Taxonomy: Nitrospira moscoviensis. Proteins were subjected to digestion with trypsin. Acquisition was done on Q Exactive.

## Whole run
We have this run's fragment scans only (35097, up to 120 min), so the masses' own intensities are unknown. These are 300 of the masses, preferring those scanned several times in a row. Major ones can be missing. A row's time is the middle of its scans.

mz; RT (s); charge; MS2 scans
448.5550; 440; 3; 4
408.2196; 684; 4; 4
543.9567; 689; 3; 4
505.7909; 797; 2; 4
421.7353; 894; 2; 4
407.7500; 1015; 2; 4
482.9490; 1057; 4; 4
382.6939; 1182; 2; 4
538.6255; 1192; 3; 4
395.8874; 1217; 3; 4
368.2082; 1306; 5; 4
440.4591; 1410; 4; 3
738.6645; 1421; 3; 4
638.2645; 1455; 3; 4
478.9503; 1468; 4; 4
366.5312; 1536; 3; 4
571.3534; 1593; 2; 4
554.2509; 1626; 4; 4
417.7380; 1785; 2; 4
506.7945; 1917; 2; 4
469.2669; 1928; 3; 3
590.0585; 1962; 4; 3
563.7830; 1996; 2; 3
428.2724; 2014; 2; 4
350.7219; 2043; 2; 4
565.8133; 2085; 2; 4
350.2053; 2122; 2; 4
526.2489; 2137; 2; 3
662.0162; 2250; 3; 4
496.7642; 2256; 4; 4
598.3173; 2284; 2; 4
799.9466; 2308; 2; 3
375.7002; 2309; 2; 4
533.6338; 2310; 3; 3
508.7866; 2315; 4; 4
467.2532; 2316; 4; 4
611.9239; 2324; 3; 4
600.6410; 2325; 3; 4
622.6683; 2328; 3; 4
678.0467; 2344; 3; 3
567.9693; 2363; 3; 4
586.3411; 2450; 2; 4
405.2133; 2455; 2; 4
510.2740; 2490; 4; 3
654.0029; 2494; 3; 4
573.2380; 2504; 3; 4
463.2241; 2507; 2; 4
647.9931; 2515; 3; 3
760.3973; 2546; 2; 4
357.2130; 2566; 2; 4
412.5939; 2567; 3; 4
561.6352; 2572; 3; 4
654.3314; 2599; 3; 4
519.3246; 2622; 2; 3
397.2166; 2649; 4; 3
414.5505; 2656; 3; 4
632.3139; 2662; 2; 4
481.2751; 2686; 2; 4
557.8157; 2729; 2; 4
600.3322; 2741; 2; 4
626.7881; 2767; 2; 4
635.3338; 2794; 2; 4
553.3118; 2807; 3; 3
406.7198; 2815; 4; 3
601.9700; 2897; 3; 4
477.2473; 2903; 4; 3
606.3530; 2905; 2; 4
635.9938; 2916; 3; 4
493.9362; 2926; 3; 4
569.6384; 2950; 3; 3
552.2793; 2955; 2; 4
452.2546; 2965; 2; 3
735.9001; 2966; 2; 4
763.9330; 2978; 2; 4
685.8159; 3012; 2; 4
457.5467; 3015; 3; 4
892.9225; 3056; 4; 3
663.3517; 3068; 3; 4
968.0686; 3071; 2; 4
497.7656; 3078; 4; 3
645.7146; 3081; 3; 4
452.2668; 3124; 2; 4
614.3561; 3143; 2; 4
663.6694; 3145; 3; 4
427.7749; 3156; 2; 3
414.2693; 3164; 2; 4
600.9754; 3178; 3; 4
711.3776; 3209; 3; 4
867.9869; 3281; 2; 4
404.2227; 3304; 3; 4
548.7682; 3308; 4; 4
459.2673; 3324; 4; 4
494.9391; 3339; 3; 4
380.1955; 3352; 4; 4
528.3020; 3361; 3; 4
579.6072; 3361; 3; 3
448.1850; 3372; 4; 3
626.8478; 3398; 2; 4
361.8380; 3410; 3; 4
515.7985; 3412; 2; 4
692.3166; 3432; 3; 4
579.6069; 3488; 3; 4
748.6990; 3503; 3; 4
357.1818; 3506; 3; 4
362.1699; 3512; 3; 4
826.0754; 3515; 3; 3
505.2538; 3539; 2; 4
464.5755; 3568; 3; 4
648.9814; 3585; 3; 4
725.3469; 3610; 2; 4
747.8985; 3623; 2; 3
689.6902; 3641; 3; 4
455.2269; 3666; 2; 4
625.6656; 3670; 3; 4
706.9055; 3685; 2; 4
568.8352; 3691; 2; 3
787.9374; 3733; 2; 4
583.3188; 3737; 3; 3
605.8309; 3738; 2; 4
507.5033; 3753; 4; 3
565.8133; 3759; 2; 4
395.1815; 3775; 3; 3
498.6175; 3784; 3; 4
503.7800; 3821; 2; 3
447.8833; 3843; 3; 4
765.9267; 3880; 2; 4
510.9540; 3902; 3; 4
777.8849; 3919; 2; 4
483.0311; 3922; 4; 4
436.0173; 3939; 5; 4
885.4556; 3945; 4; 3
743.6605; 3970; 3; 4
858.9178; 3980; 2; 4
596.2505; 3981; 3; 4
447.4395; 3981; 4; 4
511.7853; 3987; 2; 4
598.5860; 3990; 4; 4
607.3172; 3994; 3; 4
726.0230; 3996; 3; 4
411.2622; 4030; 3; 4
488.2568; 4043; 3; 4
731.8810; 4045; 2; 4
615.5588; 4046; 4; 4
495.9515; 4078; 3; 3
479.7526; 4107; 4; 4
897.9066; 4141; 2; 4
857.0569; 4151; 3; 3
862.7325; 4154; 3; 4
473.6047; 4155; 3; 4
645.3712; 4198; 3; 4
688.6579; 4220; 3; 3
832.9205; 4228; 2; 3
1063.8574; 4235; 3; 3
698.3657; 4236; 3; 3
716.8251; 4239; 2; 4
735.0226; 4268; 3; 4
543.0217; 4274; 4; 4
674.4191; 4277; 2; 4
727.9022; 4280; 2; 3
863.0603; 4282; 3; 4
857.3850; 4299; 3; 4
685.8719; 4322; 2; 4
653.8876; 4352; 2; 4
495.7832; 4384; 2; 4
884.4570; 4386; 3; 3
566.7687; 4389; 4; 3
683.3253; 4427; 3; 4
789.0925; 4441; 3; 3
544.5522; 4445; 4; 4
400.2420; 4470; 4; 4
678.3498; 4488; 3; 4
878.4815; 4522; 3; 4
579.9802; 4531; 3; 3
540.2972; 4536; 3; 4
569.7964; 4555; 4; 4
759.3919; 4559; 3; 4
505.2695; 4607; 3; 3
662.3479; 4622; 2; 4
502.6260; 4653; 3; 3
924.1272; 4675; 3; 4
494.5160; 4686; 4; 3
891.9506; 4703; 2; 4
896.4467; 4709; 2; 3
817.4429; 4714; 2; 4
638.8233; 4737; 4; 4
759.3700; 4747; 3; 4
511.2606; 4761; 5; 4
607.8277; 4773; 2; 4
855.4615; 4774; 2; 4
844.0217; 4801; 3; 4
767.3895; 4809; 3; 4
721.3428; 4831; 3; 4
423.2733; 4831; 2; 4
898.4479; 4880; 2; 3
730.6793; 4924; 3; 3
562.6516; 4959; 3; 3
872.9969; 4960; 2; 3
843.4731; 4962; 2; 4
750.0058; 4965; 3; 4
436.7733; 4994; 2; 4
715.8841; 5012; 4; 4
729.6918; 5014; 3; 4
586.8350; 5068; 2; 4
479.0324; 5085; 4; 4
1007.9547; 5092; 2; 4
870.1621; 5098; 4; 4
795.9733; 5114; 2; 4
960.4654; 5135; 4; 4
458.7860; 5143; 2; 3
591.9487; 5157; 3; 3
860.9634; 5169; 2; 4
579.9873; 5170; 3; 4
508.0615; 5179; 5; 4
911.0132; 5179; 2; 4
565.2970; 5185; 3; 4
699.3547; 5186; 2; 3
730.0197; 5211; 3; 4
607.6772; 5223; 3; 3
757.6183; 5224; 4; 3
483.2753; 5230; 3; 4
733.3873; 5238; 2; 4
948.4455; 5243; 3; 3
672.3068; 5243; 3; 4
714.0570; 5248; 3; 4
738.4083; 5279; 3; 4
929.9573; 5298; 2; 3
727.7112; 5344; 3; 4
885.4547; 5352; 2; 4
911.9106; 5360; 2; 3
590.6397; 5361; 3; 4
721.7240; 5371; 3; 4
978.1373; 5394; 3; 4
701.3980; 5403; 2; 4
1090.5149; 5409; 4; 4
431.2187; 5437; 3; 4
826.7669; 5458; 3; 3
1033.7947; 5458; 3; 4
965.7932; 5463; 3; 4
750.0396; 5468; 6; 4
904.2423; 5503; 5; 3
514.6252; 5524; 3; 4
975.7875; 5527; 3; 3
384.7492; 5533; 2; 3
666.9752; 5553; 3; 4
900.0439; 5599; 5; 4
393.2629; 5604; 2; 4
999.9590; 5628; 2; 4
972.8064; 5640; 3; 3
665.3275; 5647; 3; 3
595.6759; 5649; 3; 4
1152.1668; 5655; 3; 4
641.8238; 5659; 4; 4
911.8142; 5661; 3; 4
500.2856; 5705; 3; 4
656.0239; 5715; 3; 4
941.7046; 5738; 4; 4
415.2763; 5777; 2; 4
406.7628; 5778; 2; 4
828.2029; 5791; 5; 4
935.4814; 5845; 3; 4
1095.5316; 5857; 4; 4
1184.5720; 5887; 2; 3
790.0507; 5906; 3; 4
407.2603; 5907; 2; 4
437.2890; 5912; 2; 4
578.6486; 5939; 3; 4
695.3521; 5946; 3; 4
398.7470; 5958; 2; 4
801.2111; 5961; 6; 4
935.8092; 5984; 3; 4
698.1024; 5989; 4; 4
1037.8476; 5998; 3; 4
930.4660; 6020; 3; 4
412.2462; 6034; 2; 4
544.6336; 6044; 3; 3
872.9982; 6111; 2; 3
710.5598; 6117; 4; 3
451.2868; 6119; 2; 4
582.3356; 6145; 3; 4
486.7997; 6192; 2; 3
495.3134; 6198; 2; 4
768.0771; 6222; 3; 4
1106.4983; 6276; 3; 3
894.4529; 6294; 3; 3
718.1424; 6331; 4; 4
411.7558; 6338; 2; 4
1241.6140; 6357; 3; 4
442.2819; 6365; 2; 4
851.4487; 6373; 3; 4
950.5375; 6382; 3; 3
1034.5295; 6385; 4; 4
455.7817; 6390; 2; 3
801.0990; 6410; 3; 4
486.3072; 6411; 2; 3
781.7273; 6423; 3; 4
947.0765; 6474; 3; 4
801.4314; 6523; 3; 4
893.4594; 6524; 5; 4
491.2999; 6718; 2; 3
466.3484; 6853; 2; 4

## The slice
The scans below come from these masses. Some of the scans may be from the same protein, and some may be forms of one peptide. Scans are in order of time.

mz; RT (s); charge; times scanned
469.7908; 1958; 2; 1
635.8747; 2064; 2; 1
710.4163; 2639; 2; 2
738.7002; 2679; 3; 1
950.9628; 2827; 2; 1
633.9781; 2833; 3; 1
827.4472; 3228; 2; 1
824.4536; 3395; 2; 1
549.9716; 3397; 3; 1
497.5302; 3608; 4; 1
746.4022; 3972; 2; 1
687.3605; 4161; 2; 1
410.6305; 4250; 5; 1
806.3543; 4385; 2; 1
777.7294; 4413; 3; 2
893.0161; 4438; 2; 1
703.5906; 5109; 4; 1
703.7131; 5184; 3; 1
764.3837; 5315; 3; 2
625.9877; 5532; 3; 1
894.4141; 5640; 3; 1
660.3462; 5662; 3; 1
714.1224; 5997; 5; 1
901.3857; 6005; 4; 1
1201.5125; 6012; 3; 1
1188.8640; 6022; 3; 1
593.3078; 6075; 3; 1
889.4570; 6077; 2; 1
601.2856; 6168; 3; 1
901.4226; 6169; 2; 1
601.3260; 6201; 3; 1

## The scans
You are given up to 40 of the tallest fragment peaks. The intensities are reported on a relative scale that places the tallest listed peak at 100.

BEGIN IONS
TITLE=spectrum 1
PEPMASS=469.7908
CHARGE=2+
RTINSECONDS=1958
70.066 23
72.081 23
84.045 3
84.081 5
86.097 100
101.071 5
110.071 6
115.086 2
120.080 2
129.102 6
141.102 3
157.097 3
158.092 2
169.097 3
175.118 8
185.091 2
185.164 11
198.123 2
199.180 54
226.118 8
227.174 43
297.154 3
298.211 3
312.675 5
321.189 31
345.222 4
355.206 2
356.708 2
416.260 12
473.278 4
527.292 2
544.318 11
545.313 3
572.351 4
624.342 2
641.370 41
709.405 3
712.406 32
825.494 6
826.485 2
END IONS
What each peak is:
mz,ion
175.118,y1
345.222,y3
416.260,y4
544.318,y5
641.370,y6
321.189,y6 2+
712.406,y7
356.708,y7 2+
825.494,y8
227.174,b2
298.211,b3
158.092,y1-NH3
527.292,y5-NH3
624.342,y6-NH3
312.675,y6-NH3 2+
199.180,a2
141.102,internal-AP-CO
169.097,internal-AP
198.123,internal-PQ-CO
226.118,internal-PQ
297.154,internal-APQ
70.066,P immonium
84.045,Q-NH3 immonium
86.097,L/I immonium
101.071,Q immonium
Proposed peptides: {"ILAPQAGLR": "99%"}
From: Riboflavin biosynthesis protein (ribF, A0A0K2GC60)

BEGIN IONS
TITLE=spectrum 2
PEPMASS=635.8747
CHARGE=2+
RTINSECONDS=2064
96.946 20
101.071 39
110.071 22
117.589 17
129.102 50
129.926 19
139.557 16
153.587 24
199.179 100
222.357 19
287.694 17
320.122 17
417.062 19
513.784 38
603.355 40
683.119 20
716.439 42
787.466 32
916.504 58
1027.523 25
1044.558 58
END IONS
What each peak is:
mz,ion
603.355,y5
716.439,y6
787.466,y7
916.504,y8
129.102,y1-H2O
513.784,y9-H2O 2+
199.179,a2
101.071,Q immonium
Proposed peptides: {"IIQEALSNVRK": "90%"}
From: Putative Histidine kinase with N-terminal NAD-binding region (NITMOv2_0123, A0A0K2G6J5)

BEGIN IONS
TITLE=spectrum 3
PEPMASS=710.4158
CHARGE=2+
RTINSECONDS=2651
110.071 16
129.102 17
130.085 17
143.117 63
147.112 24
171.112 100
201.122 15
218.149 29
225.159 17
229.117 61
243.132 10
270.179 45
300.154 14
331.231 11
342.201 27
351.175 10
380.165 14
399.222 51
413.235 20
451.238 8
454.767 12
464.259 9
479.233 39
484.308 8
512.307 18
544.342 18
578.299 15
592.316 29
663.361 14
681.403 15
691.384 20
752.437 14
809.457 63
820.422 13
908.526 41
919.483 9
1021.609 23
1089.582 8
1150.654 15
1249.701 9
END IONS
What each peak is:
mz,ion
147.112,y1
218.149,y2
331.231,y3
544.342,y5
681.403,y6
752.437,y7
809.457,y8
908.526,y9
454.767,y9 2+
1021.609,y10
1150.654,y11
171.112,b2
270.179,b3
399.222,b4
512.307,b5
129.102,y1-H2O
130.085,y1-NH3
201.122,y2-NH3
143.117,a2
484.308,a5
229.117,internal-VE
243.132,internal-EL
342.201,internal-VEL
351.175,internal-HNV
380.165,internal-GAHN
464.259,internal-HNVI
110.071,H immonium
Proposed peptides: {"AVVELVGAHNVIAK": "99%"}
From: Small ribosomal subunit protein uS5 (rpsE, A0A0K2G9K2)

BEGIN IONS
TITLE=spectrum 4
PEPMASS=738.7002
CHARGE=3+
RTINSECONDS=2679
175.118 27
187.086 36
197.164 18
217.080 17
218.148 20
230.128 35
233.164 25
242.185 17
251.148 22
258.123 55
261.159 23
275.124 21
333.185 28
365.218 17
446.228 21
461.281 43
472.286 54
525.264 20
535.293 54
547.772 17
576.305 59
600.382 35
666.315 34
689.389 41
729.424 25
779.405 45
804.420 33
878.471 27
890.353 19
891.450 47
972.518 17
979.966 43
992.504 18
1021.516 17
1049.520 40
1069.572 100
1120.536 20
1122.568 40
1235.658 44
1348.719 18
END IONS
What each peak is:
mz,ion
175.118,y1
333.185,y3
461.281,y4
576.305,y5
689.389,y6
804.420,y7
891.450,y8
446.228,y8 2+
992.504,y9
1049.520,y10
525.264,y10 2+
261.159,b2
666.315,b5
779.405,b6
878.471,b7
547.772,b9 2+
233.164,a2
217.080,internal-SE
251.148,internal-HI
275.124,internal-HH
Proposed peptides: {"LFMHHIVSEAGTSDIDKTGR": "99%"}
From: Transcriptional regulator MraZ (mraZ, A0A0K2G8V8)
Probable second peptide in the scan: AWYDEHAHHPGWEKPSLR, 3+, precursor 739.35. Ions: b2 258.123, y4 472.286, y5 600.382, y6 729.424, y8 972.518, y9 1069.572

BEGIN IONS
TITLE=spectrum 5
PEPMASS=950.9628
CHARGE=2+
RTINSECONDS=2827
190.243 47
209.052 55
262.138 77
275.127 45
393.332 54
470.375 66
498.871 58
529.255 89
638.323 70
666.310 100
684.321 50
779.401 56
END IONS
What each peak is:
mz,ion
262.138,y2
529.255,b4
666.310,b5
779.401,b6
638.323,a5
275.127,internal-HH
Proposed peptides: {"LFMHHIVSEAGTSDIDK at M+1": "70%"}
From: Transcriptional regulator MraZ (mraZ, A0A0K2G8V8), if the peptide is right

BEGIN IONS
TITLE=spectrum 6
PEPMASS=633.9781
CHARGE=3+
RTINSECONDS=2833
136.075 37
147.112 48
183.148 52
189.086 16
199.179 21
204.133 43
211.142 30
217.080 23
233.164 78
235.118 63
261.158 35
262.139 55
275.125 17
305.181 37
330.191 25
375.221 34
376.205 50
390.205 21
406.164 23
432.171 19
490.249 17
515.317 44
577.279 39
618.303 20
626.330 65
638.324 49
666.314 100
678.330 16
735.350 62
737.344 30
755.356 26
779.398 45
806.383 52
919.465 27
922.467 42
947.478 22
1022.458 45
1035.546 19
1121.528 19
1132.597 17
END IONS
Against scan 4, the neutral mass is about 314.17 Da lighter. Shared peaks include that scan's b2, b5 and b6. Shifted by that mass: scan 4's y4 to 147.112 (y1 here), y5 to 262.139 (y2 here), y6 to 375.221 (y3 here), y7 to 490.249 (y4 here), y8 to 577.279 (y5 here).
What each peak is:
mz,ion
147.112,y1
262.139,y2
375.221,y3
490.249,y4
577.279,y5
678.330,y6
735.350,y7
806.383,y8
1022.458,y10
1121.528,y11
261.158,b2
666.314,b5
779.398,b6
390.205,b6 2+
947.478,b8-H2O
233.164,a2
638.324,a5
189.086,internal-TS
217.080,internal-SE
275.125,internal-HH
406.164,internal-MHH
Proposed peptides: {"LFMHHIVSEAGTSDIDK": "99%"}
From: Transcriptional regulator MraZ (mraZ, A0A0K2G8V8)

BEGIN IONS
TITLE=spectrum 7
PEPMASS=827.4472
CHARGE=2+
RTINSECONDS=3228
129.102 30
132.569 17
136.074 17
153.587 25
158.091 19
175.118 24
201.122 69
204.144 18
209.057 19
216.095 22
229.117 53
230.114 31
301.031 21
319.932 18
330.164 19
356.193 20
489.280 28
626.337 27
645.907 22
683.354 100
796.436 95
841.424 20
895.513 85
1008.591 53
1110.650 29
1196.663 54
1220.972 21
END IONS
What each peak is:
mz,ion
175.118,y1
489.280,y5
626.337,y6
683.354,y7
796.436,y8
895.513,y9
1008.591,y10
1196.663,y12
229.117,b2
330.164,b3
158.091,y1-NH3
841.424,b8-NH3
201.122,a2
216.095,internal-QS
230.114,internal-TQ
Proposed peptides: {"DLTQSTIVLGHGGISR": "99%"}
From: Putative Zn-dependent peptidase, M16 family (NITMOv2_4177, A0A0K2GIW3)

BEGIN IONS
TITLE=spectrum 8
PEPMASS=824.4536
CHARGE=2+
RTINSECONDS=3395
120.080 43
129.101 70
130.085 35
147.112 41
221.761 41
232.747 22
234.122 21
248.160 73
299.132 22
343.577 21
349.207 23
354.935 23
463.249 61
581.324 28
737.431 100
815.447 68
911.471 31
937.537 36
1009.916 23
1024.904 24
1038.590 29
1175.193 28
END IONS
What each peak is:
mz,ion
147.112,y1
248.160,y2
349.207,y3
463.249,y5
911.471,y9
737.431,b7
937.537,b9
1038.590,b10
129.101,y1-H2O
130.085,y1-NH3
815.447,p-H2O 2+
581.324,internal-PGVIDV
120.080,F immonium
Proposed peptides: {"RVPGVIDVTTFGGTTK": "90%"}
From: Putative Heavy metal efflux pump, CzcA family, Acriflavine resistance protein B (NITMOv2_2410, A0A0K2GCY9)

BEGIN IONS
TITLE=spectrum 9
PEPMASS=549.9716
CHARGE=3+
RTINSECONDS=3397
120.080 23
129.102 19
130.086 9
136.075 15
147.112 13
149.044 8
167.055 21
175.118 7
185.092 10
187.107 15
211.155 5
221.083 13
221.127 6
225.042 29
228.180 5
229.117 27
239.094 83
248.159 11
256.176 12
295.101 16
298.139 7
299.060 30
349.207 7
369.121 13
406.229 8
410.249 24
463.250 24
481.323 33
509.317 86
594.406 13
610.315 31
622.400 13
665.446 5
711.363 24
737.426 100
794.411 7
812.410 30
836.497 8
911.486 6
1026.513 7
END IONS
Same neutral mass as scan 8, at another charge and at about the same time. The peaks in common include that scan's b7, y1, y2, y3, y5 and y9.
What each peak is:
mz,ion
147.112,y1
248.159,y2
349.207,y3
406.229,y4
463.250,y5
610.315,y6
711.363,y7
812.410,y8
911.486,y9
1026.513,y10
256.176,b2
410.249,b4
509.317,b5
622.400,b6
737.426,b7
836.497,b8
129.102,y1-H2O
130.086,y1-NH3
120.080,b2-NH3 2+
228.180,a2
481.323,a5
594.406,a6
229.117,internal-ID
Proposed peptides: {"RVPGVIDVTTFGGTTK": "99%"}
From: Putative Heavy metal efflux pump, CzcA family, Acriflavine resistance protein B (NITMOv2_2410, A0A0K2GCY9)

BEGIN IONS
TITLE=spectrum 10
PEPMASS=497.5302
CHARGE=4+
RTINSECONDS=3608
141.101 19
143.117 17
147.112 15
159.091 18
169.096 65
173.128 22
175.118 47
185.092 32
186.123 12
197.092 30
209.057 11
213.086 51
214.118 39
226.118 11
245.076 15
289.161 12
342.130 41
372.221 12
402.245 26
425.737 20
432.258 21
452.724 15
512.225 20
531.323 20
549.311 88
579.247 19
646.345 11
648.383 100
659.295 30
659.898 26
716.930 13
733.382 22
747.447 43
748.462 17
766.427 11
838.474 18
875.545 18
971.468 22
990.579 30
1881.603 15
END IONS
What each peak is:
mz,ion
175.118,y1
289.161,y2
402.245,y3
549.311,y4
648.383,y5
747.447,y6
875.545,y7
990.579,y8
659.898,y11 2+
838.474,y14 2+
214.118,b2
197.092,b2-NH3
186.123,a2
185.092,internal-PD-CO
213.086,internal-PD
245.076,internal-DE
342.130,internal-PDE
372.221,internal-KDK
Proposed peptides: {"VNPDELSLKDKVVFINR at M+1": "99%"}
From: Small ribosomal subunit protein uS5 (rpsE, A0A0K2G9K2)

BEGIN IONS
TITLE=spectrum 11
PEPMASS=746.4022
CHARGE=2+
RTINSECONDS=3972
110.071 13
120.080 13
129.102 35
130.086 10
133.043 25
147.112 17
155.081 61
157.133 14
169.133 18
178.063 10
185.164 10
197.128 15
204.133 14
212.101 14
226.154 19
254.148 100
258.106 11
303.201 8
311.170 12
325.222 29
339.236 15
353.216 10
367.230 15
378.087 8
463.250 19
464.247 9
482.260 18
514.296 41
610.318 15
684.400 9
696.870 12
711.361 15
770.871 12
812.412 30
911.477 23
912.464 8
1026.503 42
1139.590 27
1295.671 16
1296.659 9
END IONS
Compared with scan 8, this peptide measures about 156.10 Da lighter. The peaks in common include that scan's y1, y5 and y9.
What each peak is:
mz,ion
147.112,y1
463.250,y5
610.318,y6
711.361,y7
812.412,y8
911.477,y9
1026.503,y10
1139.590,y11
1295.671,y13
696.870,y14 2+
197.128,b2
254.148,b3
353.216,b4
129.102,y1-H2O
130.086,y1-NH3
169.133,a2
226.154,a3
325.222,a4
155.081,internal-PG
367.230,internal-PGVI
482.260,internal-PGVID
120.080,F immonium
Proposed peptides: {"VPGVIDVTTFGGTTK": "99%"}
From: Putative Heavy metal efflux pump, CzcA family, Acriflavine resistance protein B (NITMOv2_2410, A0A0K2GCY9)

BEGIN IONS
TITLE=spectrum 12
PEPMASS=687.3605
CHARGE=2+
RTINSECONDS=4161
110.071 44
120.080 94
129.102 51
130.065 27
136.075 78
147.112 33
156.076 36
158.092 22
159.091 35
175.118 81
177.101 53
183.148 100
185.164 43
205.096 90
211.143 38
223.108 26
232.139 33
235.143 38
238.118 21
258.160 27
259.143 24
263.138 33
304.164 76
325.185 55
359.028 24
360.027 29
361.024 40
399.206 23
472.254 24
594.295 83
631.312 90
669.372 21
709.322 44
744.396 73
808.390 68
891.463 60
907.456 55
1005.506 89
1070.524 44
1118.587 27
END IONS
What each peak is:
mz,ion
175.118,y1
232.139,y2
631.312,y6
744.396,y7
891.463,y8
1005.506,y9
1118.587,y10
158.092,y1-NH3
238.118,b3-H2O
325.185,internal-PLN
472.254,internal-PLNF
120.080,F immonium
Proposed peptides: {"ASPLNFIGNVEGR": "99%"}
From: Phosphate acyltransferase (plsX, A0A0K2G901)
Probable second peptide in the scan: GFVYVVDSANFR, 2+, precursor 687.34. Ions: b2 205.096, b3 304.164, y5 594.295, y6 709.322, y7 808.390, y8 907.456, y9 1070.524

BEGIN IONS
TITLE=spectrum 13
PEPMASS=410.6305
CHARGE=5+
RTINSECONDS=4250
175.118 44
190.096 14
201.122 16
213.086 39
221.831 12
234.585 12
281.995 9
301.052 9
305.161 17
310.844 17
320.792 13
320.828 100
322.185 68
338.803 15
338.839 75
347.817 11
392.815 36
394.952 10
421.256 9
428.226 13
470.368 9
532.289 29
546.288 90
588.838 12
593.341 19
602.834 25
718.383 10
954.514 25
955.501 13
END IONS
What each peak is:
mz,ion
175.118,y1
322.185,y2
421.256,y3
718.383,b6
428.226,b7 2+
954.514,b8
546.288,b9 2+
602.834,b10 2+
305.161,y2-NH3
Proposed peptides: {"RGDLYLHVHILPDPVFR at M+2": "99%"}
From: Chaperone protein DnaJ (dnaJ, A0A0K2GHP4)

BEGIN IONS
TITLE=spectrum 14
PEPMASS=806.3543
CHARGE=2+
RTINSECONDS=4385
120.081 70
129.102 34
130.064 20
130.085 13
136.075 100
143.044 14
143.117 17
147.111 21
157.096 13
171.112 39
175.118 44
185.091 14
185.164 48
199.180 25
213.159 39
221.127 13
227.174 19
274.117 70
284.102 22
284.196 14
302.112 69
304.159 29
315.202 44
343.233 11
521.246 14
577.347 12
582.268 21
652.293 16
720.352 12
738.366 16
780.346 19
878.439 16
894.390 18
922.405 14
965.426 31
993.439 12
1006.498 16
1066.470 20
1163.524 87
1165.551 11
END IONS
What each peak is:
mz,ion
175.118,y1
521.246,y4
652.293,y5
780.346,y6
894.390,y7
965.426,y8
1066.470,y9
1163.524,y10
582.268,y10 2+
302.112,b2
284.102,b2-H2O
274.117,a2
120.081,F immonium
Proposed peptides: {"DWFPTANQMSC[Carbamidomethyl]VR": "99%"}
From: Uncharacterized protein (NITMOv2_0131, A0A0K2G6H1)

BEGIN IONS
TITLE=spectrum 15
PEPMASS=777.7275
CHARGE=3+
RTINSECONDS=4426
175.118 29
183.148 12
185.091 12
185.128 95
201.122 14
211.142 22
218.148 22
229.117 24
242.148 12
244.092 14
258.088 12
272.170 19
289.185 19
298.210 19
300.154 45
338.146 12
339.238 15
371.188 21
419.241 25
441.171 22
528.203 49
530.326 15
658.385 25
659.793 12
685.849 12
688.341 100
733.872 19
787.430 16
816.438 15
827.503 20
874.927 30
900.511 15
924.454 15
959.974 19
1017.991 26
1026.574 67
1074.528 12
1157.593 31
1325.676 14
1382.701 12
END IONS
What each peak is:
mz,ion
218.148,y2
289.185,y3
530.326,y5
658.385,y7
787.430,y8
900.511,y9
1157.593,y11
1325.676,y13
1382.701,y14
874.927,y18 2+
924.454,y19 2+
959.974,y20 2+
185.128,b2
298.210,b3
201.122,y2-NH3
242.148,internal-GAL
300.154,internal-ALD
371.188,internal-ALDA
Proposed peptides: {"IALDAVGGDHGPAPC[Carbamidomethyl]IEGALQAAK": "99%"}
From: Phosphate acyltransferase (plsX, A0A0K2G901)

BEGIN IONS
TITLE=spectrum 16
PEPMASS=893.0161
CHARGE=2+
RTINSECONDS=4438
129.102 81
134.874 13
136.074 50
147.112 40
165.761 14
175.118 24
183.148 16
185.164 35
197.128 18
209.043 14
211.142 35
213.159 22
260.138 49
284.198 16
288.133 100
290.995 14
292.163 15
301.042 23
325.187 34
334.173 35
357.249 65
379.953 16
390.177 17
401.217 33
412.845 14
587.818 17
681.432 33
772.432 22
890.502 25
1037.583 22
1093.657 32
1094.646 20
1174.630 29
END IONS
What each peak is:
mz,ion
147.112,y1
357.249,y3
681.432,y6
1093.657,y10
288.133,b2
401.217,b3
129.102,y1-H2O
260.138,a2
183.148,internal-LP-CO
197.128,internal-PV
211.142,internal-LP
292.163,internal-YK
325.187,internal-PVQ
136.074,Y immonium
Proposed peptides: {"TWIYKGELLPVQPLK": "90%"}
From: Small ribosomal subunit protein uS3 (rpsC, A0A0K2G9M2)

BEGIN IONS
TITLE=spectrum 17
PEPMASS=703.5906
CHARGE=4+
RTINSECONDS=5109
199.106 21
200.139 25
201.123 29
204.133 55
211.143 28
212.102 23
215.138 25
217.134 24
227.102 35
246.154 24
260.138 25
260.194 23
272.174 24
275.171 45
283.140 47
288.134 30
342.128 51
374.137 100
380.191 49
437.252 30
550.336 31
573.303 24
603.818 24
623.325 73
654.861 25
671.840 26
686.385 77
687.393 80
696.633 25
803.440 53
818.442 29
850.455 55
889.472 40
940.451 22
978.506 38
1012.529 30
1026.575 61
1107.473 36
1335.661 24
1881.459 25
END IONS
What each peak is:
mz,ion
437.252,y3
550.336,y4
687.393,y5
850.455,y6
978.506,y7
603.818,y9 2+
1335.661,y10
260.138,b2
573.303,b5
686.385,b6
342.128,internal-PED
Proposed peptides: {"KMLEALPEDC[Carbamidomethyl]TWEDIQYHIYVR at M+2": "90%"}
From: Uncharacterized protein (NITMOv2_1311, A0A0K2GA38)

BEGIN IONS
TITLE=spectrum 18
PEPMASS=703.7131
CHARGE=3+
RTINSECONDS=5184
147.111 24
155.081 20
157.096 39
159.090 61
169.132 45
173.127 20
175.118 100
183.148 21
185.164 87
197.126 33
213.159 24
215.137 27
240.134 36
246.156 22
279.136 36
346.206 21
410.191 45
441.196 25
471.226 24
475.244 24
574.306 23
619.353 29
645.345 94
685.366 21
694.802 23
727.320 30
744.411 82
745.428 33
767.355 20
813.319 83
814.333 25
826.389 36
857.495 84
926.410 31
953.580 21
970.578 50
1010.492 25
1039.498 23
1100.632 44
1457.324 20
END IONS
What each peak is:
mz,ion
175.118,y1
475.244,y3
645.345,y5
744.411,y6
857.495,y7
970.578,y8
213.159,b2
185.164,a2
441.196,internal-PVDE
Proposed peptides: {"LVPVDEDQEIILVGLYHR at M+1": "85%"}
From: Transcriptional regulator MraZ (mraZ, A0A0K2G8V8)

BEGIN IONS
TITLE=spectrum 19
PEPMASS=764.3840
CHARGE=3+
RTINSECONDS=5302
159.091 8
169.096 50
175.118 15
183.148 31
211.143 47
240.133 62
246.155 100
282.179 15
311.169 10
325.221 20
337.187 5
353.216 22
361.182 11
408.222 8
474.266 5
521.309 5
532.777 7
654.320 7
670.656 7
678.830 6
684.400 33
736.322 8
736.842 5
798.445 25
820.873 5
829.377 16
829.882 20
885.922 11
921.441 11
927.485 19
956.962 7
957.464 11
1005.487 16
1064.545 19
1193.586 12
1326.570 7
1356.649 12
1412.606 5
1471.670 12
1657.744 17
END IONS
What each peak is:
mz,ion
175.118,y1
246.155,y2
361.182,y3
474.266,y4
684.400,y6
798.445,y7
927.485,y8
1064.545,y9
532.777,y9 2+
1193.586,y10
1356.649,y11
678.830,y11 2+
1471.670,y12
1657.744,y13
829.377,y13 2+
885.922,y14 2+
921.441,y15 2+
956.962,y16 2+
1005.487,y17 2+
670.656,y17 3+
211.143,b2
282.179,b3
521.309,b6
820.873,y13-NH3 2+
957.464,b17-NH3 2+
183.148,a2
169.096,internal-PA
240.133,internal-APA
311.169,internal-APAA
337.187,internal-PAPA
353.216,internal-PAAI
408.222,internal-PAPAA
654.320,internal-PAAIWD
159.091,W immonium
829.882,y13 2+ isotope
Proposed peptides: {"LPAPAAIWDYEHENPLLDAR": "99%"}
From: Pup deamidase/depupylase (dop, A0A0K2GGI6)

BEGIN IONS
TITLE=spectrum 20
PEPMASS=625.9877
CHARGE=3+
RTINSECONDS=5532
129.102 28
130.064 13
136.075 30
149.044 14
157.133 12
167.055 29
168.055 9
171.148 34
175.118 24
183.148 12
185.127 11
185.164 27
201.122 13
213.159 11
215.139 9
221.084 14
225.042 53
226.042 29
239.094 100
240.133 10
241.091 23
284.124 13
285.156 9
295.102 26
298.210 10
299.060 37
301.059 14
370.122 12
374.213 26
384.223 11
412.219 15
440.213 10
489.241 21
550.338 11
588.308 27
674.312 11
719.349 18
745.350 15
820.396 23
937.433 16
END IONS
What each peak is:
mz,ion
175.118,y1
374.213,y3
489.241,y4
588.308,y5
719.349,y6
820.396,y7
171.148,a2
284.124,internal-PAD
440.213,internal-PADGV
136.075,Y immonium
Proposed peptides: {"VVPADGVYAAITMVDAQR": "90%"}
From: Riboflavin biosynthesis protein (ribF, A0A0K2GC60)

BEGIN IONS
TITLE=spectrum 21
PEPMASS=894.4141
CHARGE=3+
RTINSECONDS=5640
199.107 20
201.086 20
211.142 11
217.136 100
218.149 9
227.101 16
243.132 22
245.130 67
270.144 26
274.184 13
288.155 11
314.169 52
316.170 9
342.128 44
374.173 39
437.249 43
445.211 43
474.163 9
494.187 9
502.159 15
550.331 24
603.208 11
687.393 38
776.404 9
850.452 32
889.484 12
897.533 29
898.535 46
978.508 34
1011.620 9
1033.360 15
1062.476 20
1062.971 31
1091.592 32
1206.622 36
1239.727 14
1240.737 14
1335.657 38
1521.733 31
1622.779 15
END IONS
What each peak is:
mz,ion
274.184,y2
437.249,y3
550.331,y4
687.393,y5
850.452,y6
978.508,y7
1091.592,y8
1206.622,y9
1335.657,y10
1521.733,y11
1622.779,y12
1062.476,y16 2+
245.130,b2
374.173,b3
445.211,b4
217.136,a2
199.107,internal-PE-CO
201.086,internal-EA
211.142,internal-LP
227.101,internal-PE
243.132,internal-LE
314.169,internal-LEA
342.128,internal-PED
502.159,internal-PEDC[Carbamidomethyl]
603.208,internal-PEDC[Carbamidomethyl]T
1062.971,y16 2+ isotope
Proposed peptides: {"MLEALPEDC[Carbamidomethyl]TWEDIQYHIYVR": "99%"}
From: Uncharacterized protein (NITMOv2_1311, A0A0K2GA38)

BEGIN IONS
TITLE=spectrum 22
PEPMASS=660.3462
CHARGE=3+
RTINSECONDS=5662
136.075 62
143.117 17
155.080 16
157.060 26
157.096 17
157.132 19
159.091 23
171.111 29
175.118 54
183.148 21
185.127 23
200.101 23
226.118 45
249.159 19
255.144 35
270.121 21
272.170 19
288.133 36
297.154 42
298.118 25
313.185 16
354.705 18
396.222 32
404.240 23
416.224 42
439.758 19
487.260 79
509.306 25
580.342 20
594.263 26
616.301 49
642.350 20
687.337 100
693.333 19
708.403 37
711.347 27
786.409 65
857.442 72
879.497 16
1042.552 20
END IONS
What each peak is:
mz,ion
175.118,y1
272.170,y2
416.224,y4
487.260,y5
616.301,y6
687.337,y7
786.409,y8
857.442,y9
711.347,b6
255.144,y2-NH3
200.101,y4-NH3 2+
298.118,b2-H2O
594.263,b5-H2O
693.333,b6-H2O
288.133,a2
143.117,internal-AV-CO
157.132,internal-LA-CO
171.111,internal-AV
185.127,internal-LA
226.118,internal-PQ
297.154,internal-PQA
313.185,internal-LAQ
396.222,internal-PQAV
509.306,internal-PQAVL
580.342,internal-PQAVLA
159.091,W immonium
Proposed peptides: {"EWPQAVLAQVAVAEAGSPR": "99%"}
From: Maltokinase (NITMOv2_3869, A0A0K2GH40)

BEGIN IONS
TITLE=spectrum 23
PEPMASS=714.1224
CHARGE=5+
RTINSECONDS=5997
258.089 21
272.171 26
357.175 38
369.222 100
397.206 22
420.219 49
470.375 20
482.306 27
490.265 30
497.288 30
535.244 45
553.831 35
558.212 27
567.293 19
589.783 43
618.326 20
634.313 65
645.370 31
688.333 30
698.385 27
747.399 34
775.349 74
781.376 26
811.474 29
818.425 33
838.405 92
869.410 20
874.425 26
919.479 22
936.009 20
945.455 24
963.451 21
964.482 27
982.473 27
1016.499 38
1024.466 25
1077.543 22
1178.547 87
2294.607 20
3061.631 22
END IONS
What each peak is:
mz,ion
490.265,y4
618.326,y5
781.376,y6
838.405,y7
1024.466,y8
1178.547,y10
589.783,y10 2+
397.206,internal-PIGE
558.212,internal-PC[Carbamidomethyl]WN
Proposed peptides: {"GIVDSPIGEFTGAAPC[Carbamidomethyl]WNC[Carbamidomethyl]EPQPGWGYQTQNK at M+2": "55%"}
From: Uncharacterized protein (NITMOv2_1768, A0A0K2GB67), if the peptide is right

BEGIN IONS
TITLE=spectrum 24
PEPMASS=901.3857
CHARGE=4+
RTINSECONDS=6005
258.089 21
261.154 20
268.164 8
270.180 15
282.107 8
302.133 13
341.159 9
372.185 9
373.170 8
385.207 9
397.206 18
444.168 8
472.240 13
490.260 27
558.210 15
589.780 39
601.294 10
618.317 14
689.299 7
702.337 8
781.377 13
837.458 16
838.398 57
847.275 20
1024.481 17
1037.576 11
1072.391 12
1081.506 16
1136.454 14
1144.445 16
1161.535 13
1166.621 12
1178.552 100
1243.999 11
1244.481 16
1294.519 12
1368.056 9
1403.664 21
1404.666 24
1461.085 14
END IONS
What each peak is:
mz,ion
261.154,y2
490.260,y4
618.317,y5
781.377,y6
838.398,y7
1024.481,y8
1081.506,y9
1178.552,y10
589.780,y10 2+
1403.664,y12
702.337,y12 2+
1144.445,y18 2+
1243.999,y21 2+
1294.519,y22 2+
1368.056,y23 2+
1461.085,y25 2+
270.180,b3
385.207,b4
472.240,b5
372.185,y3-NH3
601.294,y5-NH3
1161.535,y10-NH3
258.089,internal-PC[Carbamidomethyl]
268.164,internal-PIG
302.133,internal-VDS
341.159,internal-PGW
397.206,internal-PIGE
444.168,internal-PC[Carbamidomethyl]W
558.210,internal-PC[Carbamidomethyl]WN
689.299,internal-PGWGYQ
1404.666,y12 isotope
Proposed peptides: {"GIVDSPIGEFTGAAPC[Carbamidomethyl]WNC[Carbamidomethyl]EPQPGWGYQTQNK with a calcium ion in place of two protons (+37.947 Da); the site is not settled": "90%"}
From: Uncharacterized protein (NITMOv2_1768, A0A0K2GB67)

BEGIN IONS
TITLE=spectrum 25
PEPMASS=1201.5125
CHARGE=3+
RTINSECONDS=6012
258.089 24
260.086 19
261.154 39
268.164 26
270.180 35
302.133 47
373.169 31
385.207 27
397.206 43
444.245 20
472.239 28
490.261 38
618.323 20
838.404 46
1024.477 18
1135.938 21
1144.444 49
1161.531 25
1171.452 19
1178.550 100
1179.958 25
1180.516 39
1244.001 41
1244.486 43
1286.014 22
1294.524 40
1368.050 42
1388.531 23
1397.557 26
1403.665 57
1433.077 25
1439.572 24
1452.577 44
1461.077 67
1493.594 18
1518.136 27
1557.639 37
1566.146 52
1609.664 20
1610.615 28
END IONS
The same neutral mass as scan 24, in a different charge state and at about the same time. Recurring here: scan 24's y8, y10, y12, y18 2+, y21 2+, y22 2+, y23 2+ and y25 2+.
What each peak is:
mz,ion
261.154,y2
490.261,y4
618.323,y5
838.404,y7
1024.477,y8
1178.550,y10
1403.665,y12
1144.444,y18 2+
1179.958,y19 2+
1244.001,y21 2+
1294.524,y22 2+
1368.050,y23 2+
1461.077,y25 2+
1566.146,y27 2+
1609.664,y28 2+
270.180,b3
385.207,b4
472.239,b5
1161.531,y10-NH3
1135.938,y18-NH3 2+
1171.452,y19-NH3 2+
1286.014,y22-NH3 2+
1452.577,y25-NH3 2+
1557.639,y27-NH3 2+
444.245,a5
258.089,internal-PC[Carbamidomethyl]
268.164,internal-PIG
302.133,internal-VDS
397.206,internal-PIGE
Proposed peptides: {"GIVDSPIGEFTGAAPC[Carbamidomethyl]WNC[Carbamidomethyl]EPQPGWGYQTQNK + a calcium ion in place of two protons (+37.947 Da) (site open)": "90%"}
From: Uncharacterized protein (NITMOv2_1768, A0A0K2GB67)

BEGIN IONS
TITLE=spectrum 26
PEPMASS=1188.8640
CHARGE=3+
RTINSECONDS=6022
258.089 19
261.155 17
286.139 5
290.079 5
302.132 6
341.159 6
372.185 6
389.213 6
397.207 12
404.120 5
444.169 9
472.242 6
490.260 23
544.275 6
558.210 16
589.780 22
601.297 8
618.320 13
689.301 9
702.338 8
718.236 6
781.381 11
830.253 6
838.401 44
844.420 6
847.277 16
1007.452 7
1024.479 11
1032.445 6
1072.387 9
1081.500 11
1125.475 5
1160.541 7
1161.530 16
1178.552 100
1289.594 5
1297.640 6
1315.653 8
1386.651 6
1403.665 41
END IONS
Against scan 24, this peptide measures about 37.94 Da lighter. The peaks in common include that scan's y6, y7, y8, y9, y10, y10 2+, y12 and y12 2+. Shifted by that mass, divided by the ion's charge: scan 24's y18 2+ to 1125.475.
What each peak is:
mz,ion
261.155,y2
389.213,y3
490.260,y4
618.320,y5
781.381,y6
838.401,y7
1024.479,y8
1081.500,y9
1178.552,y10
589.780,y10 2+
1403.665,y12
702.338,y12 2+
1125.475,y18 2+
472.242,b5
1315.653,b14
372.185,y3-NH3
601.297,y5-NH3
1007.452,y8-NH3
1160.541,y10-H2O
1161.530,y10-NH3
1289.594,y11-NH3
1386.651,y12-NH3
1297.640,b14-H2O
258.089,internal-PC[Carbamidomethyl]
290.079,internal-C[Carbamidomethyl]E
302.132,internal-VDS
341.159,internal-PGW
397.207,internal-PIGE
404.120,internal-NC[Carbamidomethyl]E
444.169,internal-PC[Carbamidomethyl]W
544.275,internal-PIGEF
558.210,internal-PC[Carbamidomethyl]WN
689.301,internal-PGWGYQ
847.277,internal-PC[Carbamidomethyl]WNC[Carbamidomethyl]E
Proposed peptides: {"GIVDSPIGEFTGAAPC[Carbamidomethyl]WNC[Carbamidomethyl]EPQPGWGYQTQNK": "90%"}
From: Uncharacterized protein (NITMOv2_1768, A0A0K2GB67)

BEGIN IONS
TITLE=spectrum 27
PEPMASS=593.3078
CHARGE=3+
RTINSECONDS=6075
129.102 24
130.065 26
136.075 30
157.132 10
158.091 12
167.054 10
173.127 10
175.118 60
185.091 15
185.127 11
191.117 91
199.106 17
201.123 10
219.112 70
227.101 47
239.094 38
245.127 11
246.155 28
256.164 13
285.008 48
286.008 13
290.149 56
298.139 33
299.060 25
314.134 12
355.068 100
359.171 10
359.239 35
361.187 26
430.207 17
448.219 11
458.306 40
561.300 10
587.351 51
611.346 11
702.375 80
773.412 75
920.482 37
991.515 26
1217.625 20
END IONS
What each peak is:
mz,ion
175.118,y1
246.155,y2
359.239,y3
458.306,y4
587.351,y5
702.375,y6
773.412,y7
920.482,y8
991.515,y9
219.112,b2
290.149,b3
361.187,b4
561.300,b6
158.091,y1-NH3
191.117,a2
157.132,internal-AL-CO
173.127,internal-LS-CO
185.091,internal-SP
185.127,internal-AL
199.106,internal-PE-CO
201.123,internal-LS
227.101,internal-PE
256.164,internal-AAL
298.139,internal-PEA
314.134,internal-SPE
Proposed peptides: {"AFAALSPEAFADEVLAR": "98%"}
From: Riboflavin biosynthesis protein (ribF, A0A0K2GC60)

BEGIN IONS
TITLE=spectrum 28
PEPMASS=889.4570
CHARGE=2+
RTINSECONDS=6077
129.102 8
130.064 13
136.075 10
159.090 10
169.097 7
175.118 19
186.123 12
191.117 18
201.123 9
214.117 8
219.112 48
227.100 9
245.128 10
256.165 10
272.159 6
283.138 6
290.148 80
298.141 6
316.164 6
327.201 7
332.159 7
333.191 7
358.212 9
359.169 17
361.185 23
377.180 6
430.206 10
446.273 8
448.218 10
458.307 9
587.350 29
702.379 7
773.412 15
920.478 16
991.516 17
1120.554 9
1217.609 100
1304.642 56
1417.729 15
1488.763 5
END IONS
The same neutral mass as scan 27, in a different charge state and at about the same time. Shared peaks include scan 27's b4, y1, y4, y5, y6, y7, y8 and y9.
What each peak is:
mz,ion
175.118,y1
458.307,y4
587.350,y5
702.379,y6
773.412,y7
920.478,y8
991.516,y9
1120.554,y10
1217.609,y11
1304.642,y12
1417.729,y13
1488.763,y14
219.112,b2
290.148,b3
361.185,b4
191.117,a2
333.191,a4
201.123,internal-LS
227.100,internal-PE
256.165,internal-AAL
272.159,internal-ALS
298.141,internal-PEA
Proposed peptides: {"AFAALSPEAFADEVLAR": "99%"}
From: Riboflavin biosynthesis protein (ribF, A0A0K2GC60)

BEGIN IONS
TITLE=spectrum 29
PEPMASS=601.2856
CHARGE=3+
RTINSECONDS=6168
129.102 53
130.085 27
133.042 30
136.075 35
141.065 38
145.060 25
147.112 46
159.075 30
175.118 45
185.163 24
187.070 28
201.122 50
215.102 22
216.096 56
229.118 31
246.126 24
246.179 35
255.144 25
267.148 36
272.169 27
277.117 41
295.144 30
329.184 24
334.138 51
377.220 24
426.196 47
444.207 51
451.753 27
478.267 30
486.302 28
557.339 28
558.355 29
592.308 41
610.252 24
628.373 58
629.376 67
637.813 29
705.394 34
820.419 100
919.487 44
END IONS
What each peak is:
mz,ion
147.112,y1
246.179,y2
377.220,y3
478.267,y4
592.308,y5
705.394,y6
820.419,y7
919.487,y8
187.070,b2
334.138,b3
610.252,b5
129.102,y1-H2O
130.085,y1-NH3
159.075,a2
444.207,internal-DLNT
133.042,C(cam) immonium
Proposed peptides: {"ADFFEC[Carbamidomethyl]LVDLNTMVK": "99%"}
From: Pup deamidase/depupylase (dop, A0A0K2GGI6)

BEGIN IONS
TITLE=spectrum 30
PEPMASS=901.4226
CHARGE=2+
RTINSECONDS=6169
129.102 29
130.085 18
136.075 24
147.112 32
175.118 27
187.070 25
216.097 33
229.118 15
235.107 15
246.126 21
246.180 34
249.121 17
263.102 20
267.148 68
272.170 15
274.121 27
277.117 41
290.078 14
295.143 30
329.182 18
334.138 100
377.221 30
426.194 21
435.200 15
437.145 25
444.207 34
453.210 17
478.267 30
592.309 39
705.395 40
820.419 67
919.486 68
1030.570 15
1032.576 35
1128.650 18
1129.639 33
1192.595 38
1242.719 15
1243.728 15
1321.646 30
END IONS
Same neutral mass as scan 29, in a different charge state and at about the same time. The peaks in common include that scan's y1, y2, y3, y4, y5, y6, y7 and y8.
What each peak is:
mz,ion
147.112,y1
246.180,y2
377.221,y3
478.267,y4
592.309,y5
705.395,y6
820.419,y7
919.486,y8
1032.576,y9
1192.595,y10
1321.646,y11
187.070,b2
334.138,b3
129.102,y1-H2O
130.085,y1-NH3
216.097,internal-NT
229.118,internal-DL
235.107,internal-DF-CO
246.126,internal-C[Carbamidomethyl]L-CO
249.121,internal-FE-CO
263.102,internal-DF
267.148,internal-FF-CO
274.121,internal-C[Carbamidomethyl]L
277.117,internal-FE
290.078,internal-EC[Carbamidomethyl]
295.143,internal-FF
329.182,internal-LNT
437.145,internal-FEC[Carbamidomethyl]
444.207,internal-DLNT
Proposed peptides: {"ADFFEC[Carbamidomethyl]LVDLNTMVK": "99%"}
From: Pup deamidase/depupylase (dop, A0A0K2GGI6)

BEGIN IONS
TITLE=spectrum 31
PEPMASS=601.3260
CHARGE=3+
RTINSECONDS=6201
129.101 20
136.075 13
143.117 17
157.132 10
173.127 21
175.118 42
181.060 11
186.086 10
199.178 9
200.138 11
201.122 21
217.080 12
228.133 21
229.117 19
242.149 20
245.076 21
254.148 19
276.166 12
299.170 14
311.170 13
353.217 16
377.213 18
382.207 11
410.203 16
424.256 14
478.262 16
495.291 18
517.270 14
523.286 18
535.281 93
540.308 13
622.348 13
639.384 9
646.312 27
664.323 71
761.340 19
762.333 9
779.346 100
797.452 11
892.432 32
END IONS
What each peak is:
mz,ion
175.118,y1
276.166,y2
377.213,y3
478.262,y4
535.281,y5
664.323,y6
779.346,y7
892.432,y8
242.149,b3
540.308,b6
639.384,b7
797.452,b9
517.270,y5-H2O
646.312,y6-H2O
761.340,y7-H2O
762.333,y7-NH3
410.203,b5-NH3
523.286,b6-NH3
622.348,b7-NH3
173.127,internal-SL-CO
186.086,internal-AN
200.138,internal-NL-CO
201.122,internal-SL
217.080,internal-DE-CO
228.133,internal-NL
229.117,internal-LD
245.076,internal-DE
299.170,internal-LAN
Proposed peptides: {"AGLANLVASLLDEGTTTR": "99%"}
From: Putative Zn-dependent peptidase, M16 family (NITMOv2_4177, A0A0K2GIW3)

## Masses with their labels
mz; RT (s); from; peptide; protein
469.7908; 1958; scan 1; ILAPQAGLR; ribF
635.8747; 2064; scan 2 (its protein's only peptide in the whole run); IIQEALSNVRK; Putative Histidine kinase with N-terminal NAD-binding region (A0A0K2G6J5) (rests on one peptide)
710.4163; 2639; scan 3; AVVELVGAHNVIAK; rpsE
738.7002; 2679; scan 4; LFMHHIVSEAGTSDIDKTGR; mraZ
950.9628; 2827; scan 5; LFMHHIVSEAGTSDIDK at M+1 (uncertain); mraZ, if the peptide is right
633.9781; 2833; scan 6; LFMHHIVSEAGTSDIDK; mraZ
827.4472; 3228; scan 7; DLTQSTIVLGHGGISR; Putative Zn-dependent peptidase, M16 family (A0A0K2GIW3)
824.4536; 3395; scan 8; RVPGVIDVTTFGGTTK; Putative Heavy metal efflux pump, CzcA family, Acriflavine resistance protein B (A0A0K2GCY9)
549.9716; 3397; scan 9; RVPGVIDVTTFGGTTK; Putative Heavy metal efflux pump, CzcA family, Acriflavine resistance protein B (A0A0K2GCY9)
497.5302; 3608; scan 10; VNPDELSLKDKVVFINR at M+1; rpsE
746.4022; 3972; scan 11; VPGVIDVTTFGGTTK; Putative Heavy metal efflux pump, CzcA family, Acriflavine resistance protein B (A0A0K2GCY9)
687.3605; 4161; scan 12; ASPLNFIGNVEGR; plsX
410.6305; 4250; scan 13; RGDLYLHVHILPDPVFR at M+2; dnaJ
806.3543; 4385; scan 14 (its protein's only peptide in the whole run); DWFPTANQMSC[Carbamidomethyl]VR; Uncharacterized protein (A0A0K2G6H1) (rests on one peptide)
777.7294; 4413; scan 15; IALDAVGGDHGPAPC[Carbamidomethyl]IEGALQAAK; plsX
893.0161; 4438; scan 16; TWIYKGELLPVQPLK; rpsC
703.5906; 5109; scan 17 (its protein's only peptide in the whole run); KMLEALPEDC[Carbamidomethyl]TWEDIQYHIYVR at M+2; Uncharacterized protein (A0A0K2GA38) (rests on one peptide)
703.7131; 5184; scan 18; LVPVDEDQEIILVGLYHR at M+1; mraZ
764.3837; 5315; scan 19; LPAPAAIWDYEHENPLLDAR; dop
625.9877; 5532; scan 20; VVPADGVYAAITMVDAQR; ribF
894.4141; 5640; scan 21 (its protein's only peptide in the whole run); MLEALPEDC[Carbamidomethyl]TWEDIQYHIYVR; Uncharacterized protein (A0A0K2GA38) (rests on one peptide)
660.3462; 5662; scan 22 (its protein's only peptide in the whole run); EWPQAVLAQVAVAEAGSPR; Maltokinase (A0A0K2GH40) (rests on one peptide)
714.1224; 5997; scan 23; GIVDSPIGEFTGAAPC[Carbamidomethyl]WNC[Carbamidomethyl]EPQPGWGYQTQNK at M+2 (uncertain); Uncharacterized protein (A0A0K2GB67), if the peptide is right
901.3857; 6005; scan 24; GIVDSPIGEFTGAAPC[Carbamidomethyl]WNC[Carbamidomethyl]EPQPGWGYQTQNK + a calcium ion in place of two protons (+37.947 Da) (site open); Uncharacterized protein (A0A0K2GB67)
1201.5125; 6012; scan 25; GIVDSPIGEFTGAAPC[Carbamidomethyl]WNC[Carbamidomethyl]EPQPGWGYQTQNK with a calcium ion in place of two protons (+37.947 Da); the site is not settled; Uncharacterized protein (A0A0K2GB67)
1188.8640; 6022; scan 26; GIVDSPIGEFTGAAPC[Carbamidomethyl]WNC[Carbamidomethyl]EPQPGWGYQTQNK; Uncharacterized protein (A0A0K2GB67)
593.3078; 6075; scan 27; AFAALSPEAFADEVLAR; ribF
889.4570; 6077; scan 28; AFAALSPEAFADEVLAR; ribF
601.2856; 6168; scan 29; ADFFEC[Carbamidomethyl]LVDLNTMVK; dop
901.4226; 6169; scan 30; ADFFEC[Carbamidomethyl]LVDLNTMVK; dop
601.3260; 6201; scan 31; AGLANLVASLLDEGTTTR; Putative Zn-dependent peptidase, M16 family (A0A0K2GIW3)

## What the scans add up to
- Scans 1, 20, 27 and 28: 3 peptides of Riboflavin biosynthesis protein (ribF, A0A0K2GC60). These scans cover residues 60-68, 96-112 and 217-234 of its 315 residues.
- Scans 3 and 10: 2 peptides of Small ribosomal subunit protein uS5 (rpsE, A0A0K2G9K2). These scans cover residues 3-19 and 112-125 of its 169 residues.
- Scans 4, 6 and 18: 3 peptides of Transcriptional regulator MraZ (mraZ, A0A0K2G8V8). These scans cover residues 69-88 and 98-115 of its 146 residues. Scan 5 may belong here too.
- Scans 7 and 31: 2 peptides of Putative Zn-dependent peptidase, M16 family (NITMOv2_4177, A0A0K2GIW3). These scans cover residues 86-103 and 279-294 of its 461 residues.
- Scans 8, 9 and 11: 2 peptides of Putative Heavy metal efflux pump, CzcA family, Acriflavine resistance protein B (NITMOv2_2410, A0A0K2GCY9). These scans cover residues 166-181 of its 1025 residues.
- Scans 12 and 15: 2 peptides of Phosphate acyltransferase (plsX, A0A0K2G901). These scans cover residues 3-26 and 199-211 of its 339 residues.
- Scans 17 and 21: 2 peptides of Uncharacterized protein (NITMOv2_1311, A0A0K2GA38). These scans cover residues 12-33 of its 70 residues.
- Scans 19, 29 and 30: 2 peptides of Pup deamidase/depupylase (dop, A0A0K2GGI6). These scans cover residues 46-65 and 209-223 of its 500 residues.